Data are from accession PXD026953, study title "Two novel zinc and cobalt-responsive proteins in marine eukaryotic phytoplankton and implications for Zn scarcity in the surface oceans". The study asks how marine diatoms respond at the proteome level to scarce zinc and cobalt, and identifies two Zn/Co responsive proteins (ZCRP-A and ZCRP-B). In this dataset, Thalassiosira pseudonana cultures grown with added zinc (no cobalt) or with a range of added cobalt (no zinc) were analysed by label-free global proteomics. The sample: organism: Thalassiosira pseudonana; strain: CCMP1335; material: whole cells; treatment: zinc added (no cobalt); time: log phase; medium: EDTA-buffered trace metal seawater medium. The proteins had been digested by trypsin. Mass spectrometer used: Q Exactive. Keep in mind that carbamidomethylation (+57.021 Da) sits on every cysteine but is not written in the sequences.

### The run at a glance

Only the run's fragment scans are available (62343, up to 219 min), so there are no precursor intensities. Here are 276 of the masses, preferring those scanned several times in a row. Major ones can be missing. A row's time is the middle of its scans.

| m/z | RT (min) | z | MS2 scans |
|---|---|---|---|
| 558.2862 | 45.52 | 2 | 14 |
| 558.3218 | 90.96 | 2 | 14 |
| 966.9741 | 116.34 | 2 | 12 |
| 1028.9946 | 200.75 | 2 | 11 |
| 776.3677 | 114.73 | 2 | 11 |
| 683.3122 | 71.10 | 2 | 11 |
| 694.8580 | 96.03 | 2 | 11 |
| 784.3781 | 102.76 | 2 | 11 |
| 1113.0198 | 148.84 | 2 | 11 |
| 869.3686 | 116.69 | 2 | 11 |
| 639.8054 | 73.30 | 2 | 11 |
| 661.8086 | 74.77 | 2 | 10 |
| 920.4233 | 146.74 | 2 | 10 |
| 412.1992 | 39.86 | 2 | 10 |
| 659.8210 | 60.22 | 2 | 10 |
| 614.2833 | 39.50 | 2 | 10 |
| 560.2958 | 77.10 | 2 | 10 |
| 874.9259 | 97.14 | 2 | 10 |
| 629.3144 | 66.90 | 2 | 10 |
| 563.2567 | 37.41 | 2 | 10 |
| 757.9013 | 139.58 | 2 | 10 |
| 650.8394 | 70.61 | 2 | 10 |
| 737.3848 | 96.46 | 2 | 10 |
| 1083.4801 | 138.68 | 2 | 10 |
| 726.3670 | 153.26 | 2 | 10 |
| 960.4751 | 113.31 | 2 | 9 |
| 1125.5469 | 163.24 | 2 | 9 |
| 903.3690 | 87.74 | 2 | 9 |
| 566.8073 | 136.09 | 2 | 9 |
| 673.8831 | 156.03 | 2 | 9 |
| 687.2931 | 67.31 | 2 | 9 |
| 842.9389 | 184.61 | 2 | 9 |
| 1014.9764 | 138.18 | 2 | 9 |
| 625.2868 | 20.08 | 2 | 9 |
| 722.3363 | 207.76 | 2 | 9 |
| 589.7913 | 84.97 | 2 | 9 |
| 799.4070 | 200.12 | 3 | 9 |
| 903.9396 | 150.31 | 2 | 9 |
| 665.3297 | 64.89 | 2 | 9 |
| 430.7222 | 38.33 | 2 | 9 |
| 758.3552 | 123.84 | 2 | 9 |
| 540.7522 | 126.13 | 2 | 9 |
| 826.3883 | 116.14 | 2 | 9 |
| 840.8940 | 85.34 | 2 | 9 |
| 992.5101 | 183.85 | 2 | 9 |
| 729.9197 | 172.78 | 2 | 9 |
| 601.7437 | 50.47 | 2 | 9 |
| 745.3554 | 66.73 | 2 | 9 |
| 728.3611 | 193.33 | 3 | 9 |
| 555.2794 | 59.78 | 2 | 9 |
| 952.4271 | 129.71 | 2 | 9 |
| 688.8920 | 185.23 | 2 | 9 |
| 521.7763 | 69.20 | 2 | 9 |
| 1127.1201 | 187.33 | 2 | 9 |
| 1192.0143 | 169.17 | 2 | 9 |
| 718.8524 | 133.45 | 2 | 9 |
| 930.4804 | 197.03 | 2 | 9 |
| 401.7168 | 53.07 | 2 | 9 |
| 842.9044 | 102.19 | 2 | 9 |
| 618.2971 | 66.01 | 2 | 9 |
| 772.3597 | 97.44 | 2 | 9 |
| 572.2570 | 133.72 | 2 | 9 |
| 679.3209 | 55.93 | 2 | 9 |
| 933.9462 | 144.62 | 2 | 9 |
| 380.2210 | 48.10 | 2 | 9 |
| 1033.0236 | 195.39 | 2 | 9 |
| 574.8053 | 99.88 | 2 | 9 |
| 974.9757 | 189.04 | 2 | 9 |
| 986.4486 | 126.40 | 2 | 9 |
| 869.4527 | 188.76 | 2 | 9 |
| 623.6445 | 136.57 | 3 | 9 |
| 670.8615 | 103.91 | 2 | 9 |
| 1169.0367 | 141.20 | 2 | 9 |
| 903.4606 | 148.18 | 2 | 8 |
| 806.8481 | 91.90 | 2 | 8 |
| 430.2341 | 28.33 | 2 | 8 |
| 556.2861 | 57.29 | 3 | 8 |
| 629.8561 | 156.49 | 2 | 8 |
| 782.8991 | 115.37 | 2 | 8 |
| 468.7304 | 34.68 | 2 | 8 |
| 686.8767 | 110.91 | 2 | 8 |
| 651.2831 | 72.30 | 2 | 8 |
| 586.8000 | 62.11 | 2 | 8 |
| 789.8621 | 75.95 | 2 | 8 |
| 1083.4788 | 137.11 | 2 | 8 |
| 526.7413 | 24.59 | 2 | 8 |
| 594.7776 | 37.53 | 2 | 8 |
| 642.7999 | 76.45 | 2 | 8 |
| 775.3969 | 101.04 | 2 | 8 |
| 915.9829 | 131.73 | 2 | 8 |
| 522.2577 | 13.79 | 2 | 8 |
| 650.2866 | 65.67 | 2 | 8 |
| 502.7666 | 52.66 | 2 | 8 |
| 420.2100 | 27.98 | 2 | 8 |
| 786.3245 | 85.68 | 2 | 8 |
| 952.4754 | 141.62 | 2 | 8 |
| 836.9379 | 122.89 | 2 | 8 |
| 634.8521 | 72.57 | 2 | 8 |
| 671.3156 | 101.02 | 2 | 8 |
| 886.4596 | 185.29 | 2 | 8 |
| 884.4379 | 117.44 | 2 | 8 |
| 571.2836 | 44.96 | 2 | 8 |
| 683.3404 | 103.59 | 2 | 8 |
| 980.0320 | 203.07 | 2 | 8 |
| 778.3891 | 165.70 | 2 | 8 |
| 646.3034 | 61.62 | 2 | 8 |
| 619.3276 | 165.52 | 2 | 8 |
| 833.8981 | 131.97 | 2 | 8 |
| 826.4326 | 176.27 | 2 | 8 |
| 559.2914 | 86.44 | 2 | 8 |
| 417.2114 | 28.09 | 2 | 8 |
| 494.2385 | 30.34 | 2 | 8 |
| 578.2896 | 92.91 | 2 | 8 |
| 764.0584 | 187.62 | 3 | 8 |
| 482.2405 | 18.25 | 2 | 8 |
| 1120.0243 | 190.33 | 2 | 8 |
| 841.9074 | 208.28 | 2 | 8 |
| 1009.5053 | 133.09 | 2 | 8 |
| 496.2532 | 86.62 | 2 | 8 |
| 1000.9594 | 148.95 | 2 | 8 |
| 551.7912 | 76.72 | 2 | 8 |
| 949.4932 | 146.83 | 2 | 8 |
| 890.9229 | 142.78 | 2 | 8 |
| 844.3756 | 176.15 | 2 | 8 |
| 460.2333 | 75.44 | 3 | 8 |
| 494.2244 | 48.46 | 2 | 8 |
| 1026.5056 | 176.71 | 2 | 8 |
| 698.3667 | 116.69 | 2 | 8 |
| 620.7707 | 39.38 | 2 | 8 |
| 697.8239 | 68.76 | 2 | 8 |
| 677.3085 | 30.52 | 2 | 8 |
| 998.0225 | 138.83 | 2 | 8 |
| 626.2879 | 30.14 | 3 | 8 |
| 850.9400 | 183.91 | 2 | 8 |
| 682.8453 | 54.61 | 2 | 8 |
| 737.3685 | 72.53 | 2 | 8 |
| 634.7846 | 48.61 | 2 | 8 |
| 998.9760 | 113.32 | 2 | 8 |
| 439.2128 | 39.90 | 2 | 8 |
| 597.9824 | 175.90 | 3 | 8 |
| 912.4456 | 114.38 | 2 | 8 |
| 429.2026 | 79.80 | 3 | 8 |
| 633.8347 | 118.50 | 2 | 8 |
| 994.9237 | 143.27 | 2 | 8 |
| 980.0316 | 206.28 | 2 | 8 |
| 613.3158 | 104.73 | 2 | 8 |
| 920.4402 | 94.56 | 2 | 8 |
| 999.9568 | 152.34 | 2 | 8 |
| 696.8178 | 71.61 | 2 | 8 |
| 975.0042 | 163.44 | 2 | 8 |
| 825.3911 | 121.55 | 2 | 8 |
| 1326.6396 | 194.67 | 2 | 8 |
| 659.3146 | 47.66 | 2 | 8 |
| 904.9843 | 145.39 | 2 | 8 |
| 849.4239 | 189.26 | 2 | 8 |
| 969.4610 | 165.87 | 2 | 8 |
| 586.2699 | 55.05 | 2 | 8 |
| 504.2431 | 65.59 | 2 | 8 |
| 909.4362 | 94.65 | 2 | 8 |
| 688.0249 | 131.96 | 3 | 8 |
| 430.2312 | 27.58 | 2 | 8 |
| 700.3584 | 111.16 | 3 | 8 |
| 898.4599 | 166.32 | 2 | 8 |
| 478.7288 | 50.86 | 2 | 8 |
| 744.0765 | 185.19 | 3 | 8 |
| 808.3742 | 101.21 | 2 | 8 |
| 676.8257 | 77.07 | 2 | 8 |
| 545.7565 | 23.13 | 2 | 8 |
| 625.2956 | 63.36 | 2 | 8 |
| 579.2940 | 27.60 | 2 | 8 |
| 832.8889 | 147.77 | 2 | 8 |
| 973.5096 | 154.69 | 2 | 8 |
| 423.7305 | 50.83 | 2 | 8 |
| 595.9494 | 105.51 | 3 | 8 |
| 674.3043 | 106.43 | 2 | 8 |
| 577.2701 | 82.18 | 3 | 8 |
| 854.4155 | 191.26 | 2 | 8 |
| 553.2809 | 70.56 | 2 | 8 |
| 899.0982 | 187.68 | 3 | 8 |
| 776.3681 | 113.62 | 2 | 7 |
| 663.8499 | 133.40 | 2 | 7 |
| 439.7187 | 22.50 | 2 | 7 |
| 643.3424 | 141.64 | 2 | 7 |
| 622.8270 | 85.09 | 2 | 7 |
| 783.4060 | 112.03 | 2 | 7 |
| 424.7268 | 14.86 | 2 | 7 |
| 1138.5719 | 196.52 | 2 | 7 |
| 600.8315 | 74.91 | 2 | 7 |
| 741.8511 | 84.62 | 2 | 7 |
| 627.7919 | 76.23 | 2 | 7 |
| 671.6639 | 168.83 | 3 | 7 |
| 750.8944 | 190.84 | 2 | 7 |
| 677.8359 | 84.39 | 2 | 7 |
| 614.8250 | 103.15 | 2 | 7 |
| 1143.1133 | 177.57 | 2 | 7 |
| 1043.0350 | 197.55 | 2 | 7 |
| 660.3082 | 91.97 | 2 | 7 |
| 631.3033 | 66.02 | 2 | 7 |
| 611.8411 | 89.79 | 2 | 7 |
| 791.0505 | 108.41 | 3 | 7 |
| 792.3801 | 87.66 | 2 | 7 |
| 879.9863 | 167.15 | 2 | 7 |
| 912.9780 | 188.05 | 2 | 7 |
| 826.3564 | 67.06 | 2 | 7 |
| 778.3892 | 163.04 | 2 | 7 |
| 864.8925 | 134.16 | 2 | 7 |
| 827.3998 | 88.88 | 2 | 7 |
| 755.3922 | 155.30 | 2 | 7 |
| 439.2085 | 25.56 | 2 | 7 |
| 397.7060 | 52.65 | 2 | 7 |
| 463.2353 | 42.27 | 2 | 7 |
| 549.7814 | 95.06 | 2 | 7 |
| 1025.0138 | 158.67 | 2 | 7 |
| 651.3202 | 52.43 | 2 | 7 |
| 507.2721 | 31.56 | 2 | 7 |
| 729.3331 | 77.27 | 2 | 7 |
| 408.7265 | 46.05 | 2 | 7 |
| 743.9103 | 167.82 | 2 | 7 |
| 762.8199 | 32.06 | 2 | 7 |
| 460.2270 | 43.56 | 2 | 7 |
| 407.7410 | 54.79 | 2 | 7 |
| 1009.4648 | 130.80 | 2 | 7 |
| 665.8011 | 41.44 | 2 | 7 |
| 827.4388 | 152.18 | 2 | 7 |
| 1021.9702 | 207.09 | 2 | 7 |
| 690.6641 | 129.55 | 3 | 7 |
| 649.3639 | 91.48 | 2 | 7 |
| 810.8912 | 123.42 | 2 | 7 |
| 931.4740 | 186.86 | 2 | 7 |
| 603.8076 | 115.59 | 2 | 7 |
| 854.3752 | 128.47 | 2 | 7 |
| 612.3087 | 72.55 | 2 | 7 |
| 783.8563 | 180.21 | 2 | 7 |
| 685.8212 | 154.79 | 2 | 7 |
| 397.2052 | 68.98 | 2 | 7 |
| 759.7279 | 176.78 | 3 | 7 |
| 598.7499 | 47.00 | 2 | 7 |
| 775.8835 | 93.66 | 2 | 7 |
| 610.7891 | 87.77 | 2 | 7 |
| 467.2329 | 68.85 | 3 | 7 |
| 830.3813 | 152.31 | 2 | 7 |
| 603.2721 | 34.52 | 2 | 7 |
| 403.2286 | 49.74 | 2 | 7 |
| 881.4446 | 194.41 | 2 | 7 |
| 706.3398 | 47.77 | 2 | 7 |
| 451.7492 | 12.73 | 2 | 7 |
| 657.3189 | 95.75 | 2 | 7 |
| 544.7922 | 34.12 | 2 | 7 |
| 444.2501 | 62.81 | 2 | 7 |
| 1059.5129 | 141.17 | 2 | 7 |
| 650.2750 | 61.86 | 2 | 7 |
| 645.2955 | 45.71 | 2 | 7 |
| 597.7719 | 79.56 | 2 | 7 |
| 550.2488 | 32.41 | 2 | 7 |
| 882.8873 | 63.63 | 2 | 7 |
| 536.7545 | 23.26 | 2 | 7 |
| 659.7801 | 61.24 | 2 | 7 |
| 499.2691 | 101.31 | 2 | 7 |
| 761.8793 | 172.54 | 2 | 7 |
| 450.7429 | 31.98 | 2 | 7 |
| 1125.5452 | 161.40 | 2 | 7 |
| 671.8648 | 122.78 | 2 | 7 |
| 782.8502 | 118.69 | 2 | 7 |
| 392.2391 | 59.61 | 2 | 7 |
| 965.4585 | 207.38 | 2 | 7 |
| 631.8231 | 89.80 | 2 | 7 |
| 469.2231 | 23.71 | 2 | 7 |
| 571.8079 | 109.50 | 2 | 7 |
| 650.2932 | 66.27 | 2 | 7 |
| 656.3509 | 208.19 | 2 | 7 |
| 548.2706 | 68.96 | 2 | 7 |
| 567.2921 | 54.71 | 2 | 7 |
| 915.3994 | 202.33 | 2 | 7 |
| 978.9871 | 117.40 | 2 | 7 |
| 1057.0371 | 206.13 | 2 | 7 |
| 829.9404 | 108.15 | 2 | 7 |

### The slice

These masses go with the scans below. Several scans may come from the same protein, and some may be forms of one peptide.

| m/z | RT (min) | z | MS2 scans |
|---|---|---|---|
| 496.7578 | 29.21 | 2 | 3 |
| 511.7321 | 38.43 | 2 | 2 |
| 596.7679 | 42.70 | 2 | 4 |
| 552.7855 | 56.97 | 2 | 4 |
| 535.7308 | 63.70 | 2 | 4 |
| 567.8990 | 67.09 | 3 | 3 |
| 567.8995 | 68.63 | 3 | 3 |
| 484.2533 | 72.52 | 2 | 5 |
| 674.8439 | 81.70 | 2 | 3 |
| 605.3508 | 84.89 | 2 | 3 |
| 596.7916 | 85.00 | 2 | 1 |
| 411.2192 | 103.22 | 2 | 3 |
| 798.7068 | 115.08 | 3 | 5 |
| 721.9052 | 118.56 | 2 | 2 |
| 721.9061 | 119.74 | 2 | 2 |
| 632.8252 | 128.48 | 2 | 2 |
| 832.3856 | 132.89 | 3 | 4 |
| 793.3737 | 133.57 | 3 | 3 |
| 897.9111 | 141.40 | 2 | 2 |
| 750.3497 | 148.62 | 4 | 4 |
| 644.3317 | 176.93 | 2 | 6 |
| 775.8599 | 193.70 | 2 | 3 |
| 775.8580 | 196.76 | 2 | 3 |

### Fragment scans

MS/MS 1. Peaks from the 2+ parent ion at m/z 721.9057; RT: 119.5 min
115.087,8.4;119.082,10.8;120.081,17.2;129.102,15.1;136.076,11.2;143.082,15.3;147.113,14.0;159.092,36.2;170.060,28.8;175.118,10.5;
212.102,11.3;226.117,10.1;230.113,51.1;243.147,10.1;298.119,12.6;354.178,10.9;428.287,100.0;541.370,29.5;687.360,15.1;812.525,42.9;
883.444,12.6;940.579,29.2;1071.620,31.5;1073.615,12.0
Candidate sequences:
1. AATQMQGTILPLAK [almost certain]
Protein: 60S ribosomal protein L13 (RL13e, B8C0K6, Thalassiosira pseudonana)
Identified fragments: y1 at 147.11 | y4 at 428.29 | y5 at 541.37 | y8 at 812.53 | y9 at 940.58 | y10 at 1071.62 | b2 at 143.08 | y1-H2O at 129.10 | b3-H2O at 226.12 | b4-H2O at 354.18 | a2 at 115.09 | internal TQ-H2O at 212.10 | internal TQ at 230.11

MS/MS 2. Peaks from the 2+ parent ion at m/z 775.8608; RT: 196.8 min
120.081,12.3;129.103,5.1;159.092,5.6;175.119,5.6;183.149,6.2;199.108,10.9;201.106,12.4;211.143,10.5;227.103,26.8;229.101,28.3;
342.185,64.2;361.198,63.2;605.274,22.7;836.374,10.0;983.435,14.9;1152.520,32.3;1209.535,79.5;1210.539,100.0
Candidate sequences:
1. MPLPEFSICDWR [almost certain]
Protein: Chitin-binding type-1 domain-containing protein (THAPS_26041, B5YLX5, Thalassiosira pseudonana)
Identified fragments: y1 at 175.12 | y2 at 361.20 | y6 at 836.37 | y7 at 983.44 | y9 at 1209.54 | y9++ at 605.27 | b2 at 229.10 | b3 at 342.19 | a2 at 201.11 | internal PL-CO at 183.15 | internal PE-CO at 199.11 | internal PL at 211.14 | internal PE at 227.10 | F immonium at 120.08 | W immonium at 159.09 | y9 M+1 at 1210.54

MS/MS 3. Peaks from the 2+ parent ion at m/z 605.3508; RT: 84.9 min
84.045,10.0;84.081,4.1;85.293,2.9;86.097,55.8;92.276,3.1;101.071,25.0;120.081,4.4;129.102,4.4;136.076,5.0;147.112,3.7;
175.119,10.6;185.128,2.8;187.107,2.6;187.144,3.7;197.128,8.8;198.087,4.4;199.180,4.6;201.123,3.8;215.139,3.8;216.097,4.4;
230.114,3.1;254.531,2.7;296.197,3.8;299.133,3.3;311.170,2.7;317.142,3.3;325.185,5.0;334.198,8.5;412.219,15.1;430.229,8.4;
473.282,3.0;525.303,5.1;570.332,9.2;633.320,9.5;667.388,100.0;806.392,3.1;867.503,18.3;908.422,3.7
Candidate sequences:
1. LTQSLPPGLQR [almost certain]
Protein: RL38, ribosomal protein 38 60S large ribosomal subunit (RL38, B8BTA6, Thalassiosira pseudonana)
Identified fragments: y1 at 175.12 | y4 at 473.28 | y5 at 570.33 | y6 at 667.39 | y6++ at 334.20 | y8 at 867.50 | b2 at 215.14 | b4 at 430.23 | b2-H2O at 197.13 | b3-H2O at 325.19 | b4-H2O at 412.22 | b5-H2O at 525.30 | a2 at 187.14 | internal QS-H2O at 198.09 | internal SL at 201.12 | internal QS at 216.10 | internal TQ at 230.11 | internal TQS-H2O at 299.13 | internal TQS at 317.14 | Q-NH3 immonium at 84.05 | L/I immonium at 86.10 | Q immonium at 101.07

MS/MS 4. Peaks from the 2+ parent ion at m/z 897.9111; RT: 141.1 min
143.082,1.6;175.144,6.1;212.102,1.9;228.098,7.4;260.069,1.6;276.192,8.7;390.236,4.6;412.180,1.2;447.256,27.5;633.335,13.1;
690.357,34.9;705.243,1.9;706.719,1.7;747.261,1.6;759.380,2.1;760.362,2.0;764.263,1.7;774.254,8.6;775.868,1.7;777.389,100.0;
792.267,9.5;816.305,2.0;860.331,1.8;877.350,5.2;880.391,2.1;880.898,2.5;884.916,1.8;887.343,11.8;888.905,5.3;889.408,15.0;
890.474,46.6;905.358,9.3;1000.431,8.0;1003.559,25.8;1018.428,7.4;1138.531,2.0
Candidate sequences: unknown

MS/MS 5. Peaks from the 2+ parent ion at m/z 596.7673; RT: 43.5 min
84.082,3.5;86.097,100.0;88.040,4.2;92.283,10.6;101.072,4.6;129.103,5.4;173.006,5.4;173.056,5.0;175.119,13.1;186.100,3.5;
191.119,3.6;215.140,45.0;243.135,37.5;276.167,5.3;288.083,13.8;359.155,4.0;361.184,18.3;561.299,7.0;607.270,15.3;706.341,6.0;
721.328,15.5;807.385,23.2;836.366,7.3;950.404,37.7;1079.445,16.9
Candidate sequences:
1. IENDCSIGER [almost certain]
Protein: Pyruvate kinase (PYK1, B8BZT6, Thalassiosira pseudonana)
Identified fragments: y1 at 175.12 | y3 at 361.18 | y5 at 561.30 | y6 at 721.33 | y7 at 836.37 | y8 at 950.40 | y9 at 1079.45 | b2 at 243.14 | a2 at 215.14 | L/I immonium at 86.10 | D immonium at 88.04

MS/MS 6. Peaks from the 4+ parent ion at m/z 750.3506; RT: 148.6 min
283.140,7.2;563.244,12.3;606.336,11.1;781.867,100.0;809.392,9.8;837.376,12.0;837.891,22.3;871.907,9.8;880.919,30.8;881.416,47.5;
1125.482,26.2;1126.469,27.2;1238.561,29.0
Candidate sequences:
1. YPDKYDVDELPTPGQTYAHSDGFVQR [about even]
Protein: Chitin-binding type-1 domain-containing protein (THAPS_26041, B5YLX5, Thalassiosira pseudonana), if the peptide is right
Identified fragments: y5 at 606.34 | y14++ at 781.87 | y16++ at 880.92 | b7 at 881.42 | b9 at 1125.48 | b9++ at 563.24 | b10 at 1238.56 | y16-H2O++ at 871.91 | internal PGQ at 283.14

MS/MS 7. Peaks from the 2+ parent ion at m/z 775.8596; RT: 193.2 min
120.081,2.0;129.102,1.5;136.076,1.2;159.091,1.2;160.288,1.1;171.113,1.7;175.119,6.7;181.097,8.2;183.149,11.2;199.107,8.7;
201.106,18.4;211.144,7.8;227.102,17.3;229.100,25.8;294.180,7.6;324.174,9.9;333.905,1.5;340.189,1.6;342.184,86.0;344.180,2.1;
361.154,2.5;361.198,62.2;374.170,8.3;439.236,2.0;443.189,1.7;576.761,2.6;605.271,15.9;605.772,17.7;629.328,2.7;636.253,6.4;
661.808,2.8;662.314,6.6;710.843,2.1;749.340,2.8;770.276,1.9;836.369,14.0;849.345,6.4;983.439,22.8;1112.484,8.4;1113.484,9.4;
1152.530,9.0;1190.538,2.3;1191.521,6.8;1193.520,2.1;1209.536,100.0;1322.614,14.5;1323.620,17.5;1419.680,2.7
Same precursor as scan 2, but 4 min earlier. The peaks in common include scan 2's b2, b3, y1, y2, y6, y7, y9 and y9++.
Candidate sequences:
1. MPLPEFSICDWR [almost certain]
Protein: Chitin-binding type-1 domain-containing protein (THAPS_26041, B5YLX5, Thalassiosira pseudonana)
Identified fragments: y1 at 175.12 | y2 at 361.20 | y4 at 636.25 | y5 at 749.34 | y6 at 836.37 | y7 at 983.44 | y8 at 1112.48 | y9 at 1209.54 | y9++ at 605.27 | y10 at 1322.61 | y10++ at 661.81 | y11 at 1419.68 | b2 at 229.10 | b3 at 342.18 | b4 at 439.24 | y9-H2O at 1191.52 | b3-H2O at 324.17 | a2 at 201.11 | internal PL-CO at 183.15 | internal PE-CO at 199.11 | internal PL at 211.14 | internal PE at 227.10 | internal LPE at 340.19 | internal SIC at 361.15 | internal PEF at 374.17 | F immonium at 120.08 | W immonium at 159.09 | y9++ M+1 at 605.77 | y8 M+1 at 1113.48 | y10 M+1 at 1323.62

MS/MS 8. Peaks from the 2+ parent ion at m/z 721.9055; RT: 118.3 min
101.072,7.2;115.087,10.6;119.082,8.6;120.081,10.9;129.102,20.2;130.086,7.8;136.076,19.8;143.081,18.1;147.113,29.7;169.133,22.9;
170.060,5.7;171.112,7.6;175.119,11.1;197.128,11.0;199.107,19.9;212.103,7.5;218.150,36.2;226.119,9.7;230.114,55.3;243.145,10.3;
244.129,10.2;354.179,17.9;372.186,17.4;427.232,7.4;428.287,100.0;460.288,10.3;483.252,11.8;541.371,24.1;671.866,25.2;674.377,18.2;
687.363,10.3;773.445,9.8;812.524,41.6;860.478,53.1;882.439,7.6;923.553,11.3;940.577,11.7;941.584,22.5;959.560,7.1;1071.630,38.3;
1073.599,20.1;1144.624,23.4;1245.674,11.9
Same precursor as scan 1. The peaks in common include scan 1's b2, y1, y4, y5, y8, y9 and y10.
Candidate sequences:
1. AATQMQGTILPLAK [almost certain]
Protein: 60S ribosomal protein L13 (RL13e, B8C0K6, Thalassiosira pseudonana)
Identified fragments: y1 at 147.11 | y2 at 218.15 | y4 at 428.29 | y5 at 541.37 | y8 at 812.52 | y9 at 940.58 | y10 at 1071.63 | b2 at 143.08 | b3 at 244.13 | b4 at 372.19 | y1-H2O at 129.10 | y1-NH3 at 130.09 | y9-NH3 at 923.55 | b3-H2O at 226.12 | b4-H2O at 354.18 | a2 at 115.09 | internal TQ-H2O at 212.10 | internal TQ at 230.11 | Q immonium at 101.07

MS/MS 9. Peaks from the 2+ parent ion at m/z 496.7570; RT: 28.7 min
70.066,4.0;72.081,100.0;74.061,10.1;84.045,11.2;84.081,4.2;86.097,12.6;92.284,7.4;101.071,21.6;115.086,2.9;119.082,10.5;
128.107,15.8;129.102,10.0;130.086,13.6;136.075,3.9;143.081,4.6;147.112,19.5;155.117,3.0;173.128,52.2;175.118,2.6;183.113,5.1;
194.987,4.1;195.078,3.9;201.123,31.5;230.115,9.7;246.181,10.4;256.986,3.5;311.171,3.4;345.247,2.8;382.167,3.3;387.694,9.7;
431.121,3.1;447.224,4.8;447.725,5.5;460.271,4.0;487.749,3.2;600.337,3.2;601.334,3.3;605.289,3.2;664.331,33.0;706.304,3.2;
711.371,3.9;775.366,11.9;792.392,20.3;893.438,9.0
Candidate sequences:
1. VTQGM[Oxidation]DVVK [almost certain]
Protein: Peptidyl-prolyl cis-trans isomerase (THAPSDRAFT_37976, B8CDT8, Thalassiosira pseudonana)
Identified fragments: y1 at 147.11 | y2 at 246.18 | y3 at 345.25 | y4 at 460.27 | y6 at 664.33 | y7 at 792.39 | y8 at 893.44 | y8++ at 447.22 | b2 at 201.12 | y1-H2O at 129.10 | y1-NH3 at 130.09 | y6-CH4SO at 600.34 | y7-NH3 at 775.37 | y7-H2O++ at 387.69 | b2-H2O at 183.11 | b3-H2O at 311.17 | a2 at 173.13 | precursor-H2O++ at 487.75 | internal TQ at 230.12 | V immonium at 72.08 | T immonium at 74.06 | Q-NH3 immonium at 84.05 | K-NH3 immonium at 84.08 | Q immonium at 101.07 | y8++ M+1 at 447.73

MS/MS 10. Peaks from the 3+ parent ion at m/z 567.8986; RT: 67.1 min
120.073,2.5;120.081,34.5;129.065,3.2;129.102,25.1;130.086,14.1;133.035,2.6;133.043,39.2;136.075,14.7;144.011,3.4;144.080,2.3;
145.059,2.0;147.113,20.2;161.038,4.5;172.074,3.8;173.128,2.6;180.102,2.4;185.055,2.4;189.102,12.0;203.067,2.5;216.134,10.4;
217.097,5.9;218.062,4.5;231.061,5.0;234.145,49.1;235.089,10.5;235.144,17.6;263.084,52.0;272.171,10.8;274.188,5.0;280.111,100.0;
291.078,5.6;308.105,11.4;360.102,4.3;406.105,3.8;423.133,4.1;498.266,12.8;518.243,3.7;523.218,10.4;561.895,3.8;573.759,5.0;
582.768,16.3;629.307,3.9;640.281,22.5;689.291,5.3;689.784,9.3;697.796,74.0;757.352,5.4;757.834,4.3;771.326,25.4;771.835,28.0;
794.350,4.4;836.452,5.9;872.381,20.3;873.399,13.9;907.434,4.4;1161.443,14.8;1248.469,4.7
Candidate sequences:
1. CFDDEQIRDCESK [almost certain]
Protein: Chitin-binding type-1 domain-containing protein (THAPS_26041, B5YLX5, Thalassiosira pseudonana)
Identified fragments: y1 at 147.11 | y2 at 234.15 | y4 at 523.22 | y6 at 794.35 | y7 at 907.43 | y8++ at 518.24 | y9++ at 582.77 | y10++ at 640.28 | y11++ at 697.80 | y12++ at 771.33 | b2 at 308.11 | b3 at 423.13 | y1-H2O at 129.10 | y1-NH3 at 130.09 | y2-H2O at 216.13 | y9-H2O++ at 573.76 | a1 at 133.04 | a2 at 280.11 | precursor-H2O+++ at 561.90 | internal DD-CO at 203.07 | internal DD at 231.06 | internal DDE at 360.10 | F immonium at 120.08

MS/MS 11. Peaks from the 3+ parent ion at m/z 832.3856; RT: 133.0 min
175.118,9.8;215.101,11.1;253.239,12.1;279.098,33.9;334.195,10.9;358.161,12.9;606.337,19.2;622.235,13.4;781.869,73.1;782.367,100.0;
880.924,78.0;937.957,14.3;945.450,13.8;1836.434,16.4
Candidate sequences:
1. YDVDELPTPGQTYAHSDGFVQR [highly likely]
Protein: Chitin-binding type-1 domain-containing protein (THAPS_26041, B5YLX5, Thalassiosira pseudonana)
Identified fragments: y1 at 175.12 | y5 at 606.34 | y8 at 945.45 | y14++ at 781.87 | y16++ at 880.92 | b2 at 279.10 | b5 at 622.24 | internal DV at 215.10 | internal DEL at 358.16 | y14++ M+1 at 782.37

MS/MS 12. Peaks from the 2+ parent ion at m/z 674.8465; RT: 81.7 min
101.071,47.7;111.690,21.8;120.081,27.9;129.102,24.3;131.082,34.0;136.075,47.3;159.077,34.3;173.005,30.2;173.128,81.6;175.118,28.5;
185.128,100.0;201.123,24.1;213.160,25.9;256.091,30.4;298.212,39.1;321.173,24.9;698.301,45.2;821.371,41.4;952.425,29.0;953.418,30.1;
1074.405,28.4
Candidate sequences:
1. AIIVMSESGNTAR [highly likely]
Protein: Pyruvate kinase (PYK1, B8BZT6, Thalassiosira pseudonana)
Identified fragments: y1 at 175.12 | y8 at 821.37 | y9 at 952.43 | b2 at 185.13 | b3 at 298.21

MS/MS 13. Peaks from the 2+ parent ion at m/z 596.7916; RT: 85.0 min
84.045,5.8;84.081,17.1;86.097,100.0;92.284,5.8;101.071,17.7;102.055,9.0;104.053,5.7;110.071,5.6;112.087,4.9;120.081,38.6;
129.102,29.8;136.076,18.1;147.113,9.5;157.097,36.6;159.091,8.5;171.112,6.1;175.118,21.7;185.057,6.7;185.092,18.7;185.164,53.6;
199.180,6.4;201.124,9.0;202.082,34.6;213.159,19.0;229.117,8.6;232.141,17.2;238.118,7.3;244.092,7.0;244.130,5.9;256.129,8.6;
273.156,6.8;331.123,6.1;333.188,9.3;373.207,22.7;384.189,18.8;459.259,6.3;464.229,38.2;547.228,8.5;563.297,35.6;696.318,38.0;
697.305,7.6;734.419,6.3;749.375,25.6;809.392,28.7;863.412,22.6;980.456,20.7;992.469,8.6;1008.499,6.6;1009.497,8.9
Candidate sequences:
1. SPAQLGTTMMR [almost certain]
Protein: Succinate--CoA ligase [ADP-forming] subunit alpha, mitochondrial (SCS2, B8C013, Thalassiosira pseudonana)
Identified fragments: y1 at 175.12 | y6 at 696.32 | y7 at 809.39 | y9 at 1008.50 | b2 at 185.09 | b3 at 256.13 | b4 at 384.19 | b3-H2O at 238.12 | a2 at 157.10 | internal LGTT at 373.21 | Q-NH3 immonium at 84.05 | L/I immonium at 86.10 | Q immonium at 101.07 | M immonium at 104.05 | R-NH3 immonium at 112.09

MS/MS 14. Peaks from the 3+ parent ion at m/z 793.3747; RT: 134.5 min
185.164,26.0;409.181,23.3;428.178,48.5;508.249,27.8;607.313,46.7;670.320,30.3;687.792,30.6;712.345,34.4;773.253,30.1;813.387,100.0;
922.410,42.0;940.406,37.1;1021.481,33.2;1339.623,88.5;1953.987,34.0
Candidate sequences:
1. AAHEVVMDSVPSQDVTAYTAMR [highly likely]
Protein: 60S ribosomal protein L13 (RL13e, B8C0K6, Thalassiosira pseudonana)
Identified fragments: y6 at 712.35 | y7 at 813.39 | y12 at 1339.62 | y12++ at 670.32 | b4 at 409.18 | b5 at 508.25 | b6 at 607.31 | b9 at 940.41 | b9-H2O at 922.41 | b10-H2O at 1021.48 | internal PSQD at 428.18

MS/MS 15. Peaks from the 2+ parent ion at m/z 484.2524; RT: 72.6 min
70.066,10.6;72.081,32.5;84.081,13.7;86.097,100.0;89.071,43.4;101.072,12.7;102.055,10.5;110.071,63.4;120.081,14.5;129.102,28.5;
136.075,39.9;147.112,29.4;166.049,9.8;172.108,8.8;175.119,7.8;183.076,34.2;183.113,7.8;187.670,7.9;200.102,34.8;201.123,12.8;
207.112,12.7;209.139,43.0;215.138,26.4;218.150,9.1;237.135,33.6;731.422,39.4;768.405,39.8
Candidate sequences: not identified

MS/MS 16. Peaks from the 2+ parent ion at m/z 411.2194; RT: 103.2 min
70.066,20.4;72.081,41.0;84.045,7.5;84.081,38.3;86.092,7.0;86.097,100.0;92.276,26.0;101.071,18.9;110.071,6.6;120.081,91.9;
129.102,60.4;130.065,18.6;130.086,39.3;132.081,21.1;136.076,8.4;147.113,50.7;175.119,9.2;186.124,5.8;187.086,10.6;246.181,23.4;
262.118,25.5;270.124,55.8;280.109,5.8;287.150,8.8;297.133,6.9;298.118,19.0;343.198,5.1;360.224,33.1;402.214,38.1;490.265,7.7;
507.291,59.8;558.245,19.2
Candidate sequences: not identified

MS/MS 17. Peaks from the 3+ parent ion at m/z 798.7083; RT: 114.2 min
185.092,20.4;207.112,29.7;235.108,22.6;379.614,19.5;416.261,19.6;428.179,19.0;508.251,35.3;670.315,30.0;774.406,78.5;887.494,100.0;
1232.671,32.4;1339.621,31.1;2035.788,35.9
Compared with scan 14, this peptide measures about 16.00 Da heavier. The peaks in common include scan 14's b5, y12 and y12++.
Candidate sequences:
1. AAHEVVM[Oxidation]DSVPSQDVTAYTAMR [about even]
Protein: 60S ribosomal protein L13 (RL13e, B8C0K6, Thalassiosira pseudonana), if the peptide is right
Identified fragments: y12 at 1339.62 | y12++ at 670.32 | b5 at 508.25 | internal PSQD at 428.18

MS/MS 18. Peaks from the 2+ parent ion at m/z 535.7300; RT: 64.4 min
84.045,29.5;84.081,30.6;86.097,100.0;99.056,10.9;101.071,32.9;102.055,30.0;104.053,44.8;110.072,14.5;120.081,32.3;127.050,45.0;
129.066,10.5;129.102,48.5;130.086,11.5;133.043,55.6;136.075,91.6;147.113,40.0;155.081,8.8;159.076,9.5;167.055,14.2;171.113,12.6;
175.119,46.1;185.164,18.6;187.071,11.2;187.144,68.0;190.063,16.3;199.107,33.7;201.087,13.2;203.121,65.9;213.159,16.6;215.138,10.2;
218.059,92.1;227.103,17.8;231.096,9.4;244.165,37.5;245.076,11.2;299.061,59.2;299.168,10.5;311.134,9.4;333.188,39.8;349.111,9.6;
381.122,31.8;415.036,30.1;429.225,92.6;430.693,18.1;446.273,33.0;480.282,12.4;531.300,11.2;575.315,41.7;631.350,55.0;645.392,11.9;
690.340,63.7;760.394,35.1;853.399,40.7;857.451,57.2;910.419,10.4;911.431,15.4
Candidate sequences:
1. CGYDELSAR [almost certain]
Protein: Chitin-binding type-1 domain-containing protein (THAPS_26041, B5YLX5, Thalassiosira pseudonana)
Identified fragments: y1 at 175.12 | y3 at 333.19 | y4 at 446.27 | y5 at 575.32 | y6 at 690.34 | y7 at 853.40 | y8 at 910.42 | b2 at 218.06 | b3 at 381.12 | a1 at 133.04 | a2 at 190.06 | E-H2O immonium at 84.05 | L/I immonium at 86.10 | E immonium at 102.06 | Y immonium at 136.08

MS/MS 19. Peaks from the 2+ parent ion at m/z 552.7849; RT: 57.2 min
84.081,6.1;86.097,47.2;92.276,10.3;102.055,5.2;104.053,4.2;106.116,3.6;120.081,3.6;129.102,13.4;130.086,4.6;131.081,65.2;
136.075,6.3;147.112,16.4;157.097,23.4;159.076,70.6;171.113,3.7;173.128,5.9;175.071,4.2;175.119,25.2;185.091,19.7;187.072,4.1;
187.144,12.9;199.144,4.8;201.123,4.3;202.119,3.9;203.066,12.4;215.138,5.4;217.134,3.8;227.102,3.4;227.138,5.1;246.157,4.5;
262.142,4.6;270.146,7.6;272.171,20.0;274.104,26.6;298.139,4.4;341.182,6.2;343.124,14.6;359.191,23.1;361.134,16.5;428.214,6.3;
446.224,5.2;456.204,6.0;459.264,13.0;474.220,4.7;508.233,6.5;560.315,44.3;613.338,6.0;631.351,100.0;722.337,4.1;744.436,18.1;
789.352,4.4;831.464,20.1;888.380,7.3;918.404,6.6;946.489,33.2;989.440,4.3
Candidate sequences:
1. SADSLATNVAR [almost certain]
Protein: 60S ribosomal protein L13 (RL13e, B8C0K6, Thalassiosira pseudonana)
Identified fragments: y1 at 175.12 | y2 at 246.16 | y4 at 459.26 | y5 at 560.32 | y6 at 631.35 | y7 at 744.44 | y8 at 831.46 | y9 at 946.49 | b2 at 159.08 | b3 at 274.10 | b4 at 361.13 | b5 at 474.22 | y6-H2O at 613.34 | b4-H2O at 343.12 | b5-H2O at 456.20 | a2 at 131.08 | a5 at 446.22 | internal VA at 171.11 | internal SL-CO at 173.13 | internal DS-CO at 175.07 | internal AD at 187.07 | internal SL at 201.12 | internal DS at 203.07 | L/I immonium at 86.10

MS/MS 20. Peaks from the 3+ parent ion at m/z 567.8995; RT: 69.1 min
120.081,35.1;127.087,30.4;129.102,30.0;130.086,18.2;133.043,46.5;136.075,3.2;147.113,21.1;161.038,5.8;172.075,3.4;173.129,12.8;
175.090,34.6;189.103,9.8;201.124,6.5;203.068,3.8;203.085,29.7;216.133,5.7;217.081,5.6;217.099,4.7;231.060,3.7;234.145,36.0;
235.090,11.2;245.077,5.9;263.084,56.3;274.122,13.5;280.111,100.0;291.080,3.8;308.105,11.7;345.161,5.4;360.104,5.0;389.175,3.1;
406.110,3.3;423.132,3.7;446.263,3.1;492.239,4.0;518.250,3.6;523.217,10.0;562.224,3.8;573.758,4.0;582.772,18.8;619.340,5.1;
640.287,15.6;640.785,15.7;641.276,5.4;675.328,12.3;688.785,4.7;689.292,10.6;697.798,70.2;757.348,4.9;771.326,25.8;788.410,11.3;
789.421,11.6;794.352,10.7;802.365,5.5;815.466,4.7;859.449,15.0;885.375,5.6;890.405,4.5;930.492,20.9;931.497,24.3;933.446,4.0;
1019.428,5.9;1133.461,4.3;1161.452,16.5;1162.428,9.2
The same precursor as scan 10, but 2 min later. Shared peaks include scan 10's y2, y4, y6, y8++, y9++, y10++, y11++ and y12++.
Candidate sequences:
1. CFDDEQIRDCESK [almost certain]
Protein: Chitin-binding type-1 domain-containing protein (THAPS_26041, B5YLX5, Thalassiosira pseudonana)
Identified fragments: y1 at 147.11 | y2 at 234.15 | y4 at 523.22 | y6 at 794.35 | y8++ at 518.25 | y9++ at 582.77 | y10++ at 640.29 | y11++ at 697.80 | y12++ at 771.33 | b2 at 308.11 | b3 at 423.13 | y1-H2O at 129.10 | y1-NH3 at 130.09 | y2-H2O at 216.13 | y7-NH3 at 890.41 | y9-H2O++ at 573.76 | y11-H2O++ at 688.79 | y11-NH3++ at 689.29 | b9-H2O at 1161.45 | b9-NH3 at 1162.43 | a1 at 133.04 | a2 at 280.11 | precursor-NH3+++ at 562.22 | internal DD-CO at 203.07 | internal ES at 217.08 | internal DD at 231.06 | internal DE at 245.08 | internal DDE at 360.10 | F immonium at 120.08 | y10++ M+1 at 640.79
Probably mixed in: AMAAINDAVEK (2+), giving b2 at 203.09 | b3 at 274.12 | b4 at 345.16 | y4 at 446.26 | y6 at 675.33 | y7 at 788.41 | y8 at 859.45 | y9 at 930.49

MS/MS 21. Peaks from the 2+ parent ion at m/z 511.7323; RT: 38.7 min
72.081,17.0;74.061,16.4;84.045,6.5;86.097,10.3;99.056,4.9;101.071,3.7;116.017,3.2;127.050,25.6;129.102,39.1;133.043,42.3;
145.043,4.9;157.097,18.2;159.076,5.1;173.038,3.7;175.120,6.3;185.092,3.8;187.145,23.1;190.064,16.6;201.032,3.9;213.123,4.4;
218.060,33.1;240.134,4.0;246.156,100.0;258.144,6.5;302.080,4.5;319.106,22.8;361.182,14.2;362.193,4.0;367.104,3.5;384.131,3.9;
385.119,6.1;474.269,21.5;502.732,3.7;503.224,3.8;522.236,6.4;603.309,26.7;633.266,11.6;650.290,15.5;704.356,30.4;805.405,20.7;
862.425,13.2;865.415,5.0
Candidate sequences:
1. CGTTELDAR [almost certain]
Protein: Chitin-binding type-1 domain-containing protein (THAPS_26041, B5YLX5, Thalassiosira pseudonana)
Identified fragments: y1 at 175.12 | y2 at 246.16 | y3 at 361.18 | y4 at 474.27 | y5 at 603.31 | y6 at 704.36 | y7 at 805.41 | y8 at 862.43 | b2 at 218.06 | b3 at 319.11 | a1 at 133.04 | a2 at 190.06 | precursor-H2O++ at 502.73 | precursor-NH3++ at 503.22 | internal GT at 159.08 | T immonium at 74.06 | E-H2O immonium at 84.05 | L/I immonium at 86.10

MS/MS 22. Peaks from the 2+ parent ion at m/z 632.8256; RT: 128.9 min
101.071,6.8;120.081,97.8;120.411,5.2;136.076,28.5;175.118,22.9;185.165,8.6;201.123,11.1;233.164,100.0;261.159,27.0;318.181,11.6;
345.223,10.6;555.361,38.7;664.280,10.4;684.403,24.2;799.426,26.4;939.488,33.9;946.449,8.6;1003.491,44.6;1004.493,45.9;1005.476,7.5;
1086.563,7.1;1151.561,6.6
Candidate sequences:
1. IFGM[Oxidation]DEPLGLR at M+1 [highly likely]
Protein: Acetyl-coa carboxylase (ACC, B5YMF5, Thalassiosira pseudonana)
Identified fragments: y1 at 175.12 | y3 at 345.22 | y5 at 555.36 | y6 at 684.40 | y7 at 799.43 | y8 at 946.45 | y9 at 1003.49 | b2 at 261.16 | b3 at 318.18 | y9-CH4SO at 939.49 | a2 at 233.16 | F immonium at 120.08 | y9 M+1 at 1004.49

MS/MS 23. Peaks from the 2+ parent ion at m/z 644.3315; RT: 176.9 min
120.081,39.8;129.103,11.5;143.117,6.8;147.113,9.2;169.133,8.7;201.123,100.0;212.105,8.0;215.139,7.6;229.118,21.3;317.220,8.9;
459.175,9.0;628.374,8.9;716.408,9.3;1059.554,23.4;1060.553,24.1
Candidate sequences:
1. DIDDIVNWGIK [almost certain]
Protein: Pyruvate kinase (PYK1, B8BZT6, Thalassiosira pseudonana)
Identified fragments: y1 at 147.11 | y3 at 317.22 | y6 at 716.41 | y9 at 1059.55 | b2 at 229.12 | b4 at 459.18 | y1-H2O at 129.10 | a2 at 201.12 | y9 M+1 at 1060.55

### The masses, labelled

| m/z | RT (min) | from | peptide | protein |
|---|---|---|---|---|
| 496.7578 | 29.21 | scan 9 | VTQGM[Oxidation]DVVK | Peptidyl-prolyl cis-trans isomerase (B8CDT8) |
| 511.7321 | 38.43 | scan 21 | CGTTELDAR | Chitin-binding type-1 domain-containing protein (B5YLX5) |
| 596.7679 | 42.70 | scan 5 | IENDCSIGER | PYK1 |
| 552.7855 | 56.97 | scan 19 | SADSLATNVAR | RL13e |
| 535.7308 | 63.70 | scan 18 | CGYDELSAR | Chitin-binding type-1 domain-containing protein (B5YLX5) |
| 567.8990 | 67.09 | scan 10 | CFDDEQIRDCESK | Chitin-binding type-1 domain-containing protein (B5YLX5) |
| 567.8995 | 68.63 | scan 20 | CFDDEQIRDCESK | Chitin-binding type-1 domain-containing protein (B5YLX5) |
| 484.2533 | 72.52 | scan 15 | not assigned | - |
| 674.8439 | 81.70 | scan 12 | AIIVMSESGNTAR | PYK1 |
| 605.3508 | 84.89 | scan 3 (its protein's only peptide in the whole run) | LTQSLPPGLQR | RL38 (rests on one peptide) |
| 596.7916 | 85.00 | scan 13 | SPAQLGTTMMR | SCS2 |
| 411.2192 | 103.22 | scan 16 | not assigned | - |
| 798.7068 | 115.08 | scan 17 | AAHEVVM[Oxidation]DSVPSQDVTAYTAMR (uncertain) | RL13e, if the peptide is right |
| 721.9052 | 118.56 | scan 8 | AATQMQGTILPLAK | RL13e |
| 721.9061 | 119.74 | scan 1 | AATQMQGTILPLAK | RL13e |
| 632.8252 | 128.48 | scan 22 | IFGM[Oxidation]DEPLGLR at M+1 | ACC |
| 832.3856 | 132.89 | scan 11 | YDVDELPTPGQTYAHSDGFVQR | Chitin-binding type-1 domain-containing protein (B5YLX5) |
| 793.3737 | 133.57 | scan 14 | AAHEVVMDSVPSQDVTAYTAMR | RL13e |
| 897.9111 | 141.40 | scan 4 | not assigned | - |
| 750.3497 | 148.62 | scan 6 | YPDKYDVDELPTPGQTYAHSDGFVQR (uncertain) | Chitin-binding type-1 domain-containing protein (B5YLX5), if the peptide is right |
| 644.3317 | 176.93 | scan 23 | DIDDIVNWGIK | PYK1 |
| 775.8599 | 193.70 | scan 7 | MPLPEFSICDWR | Chitin-binding type-1 domain-containing protein (B5YLX5) |
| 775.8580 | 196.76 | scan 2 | MPLPEFSICDWR | Chitin-binding type-1 domain-containing protein (B5YLX5) |

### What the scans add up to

- Scans 1, 8, 14 and 19: 3 peptides of 60S ribosomal protein L13 (RL13e, B8C0K6, Thalassiosira pseudonana). These scans cover residues 110-120 and 151-186 of its 206 residues. Scan 17 may belong here too.
- Scans 2, 7, 10, 11, 18, 20 and 21: 5 peptides of Chitin-binding type-1 domain-containing protein (THAPS_26041, B5YLX5, Thalassiosira pseudonana). These scans cover residues 91-102, 107-128, 425-437, 760-768 and 818-826 of its 918 residues. Scan 6 may belong here too.
- Scans 5, 12 and 23: 3 peptides of Pyruvate kinase (PYK1, B8BZT6, Thalassiosira pseudonana). These scans cover residues 178-187, 206-216 and 412-424 of its 510 residues.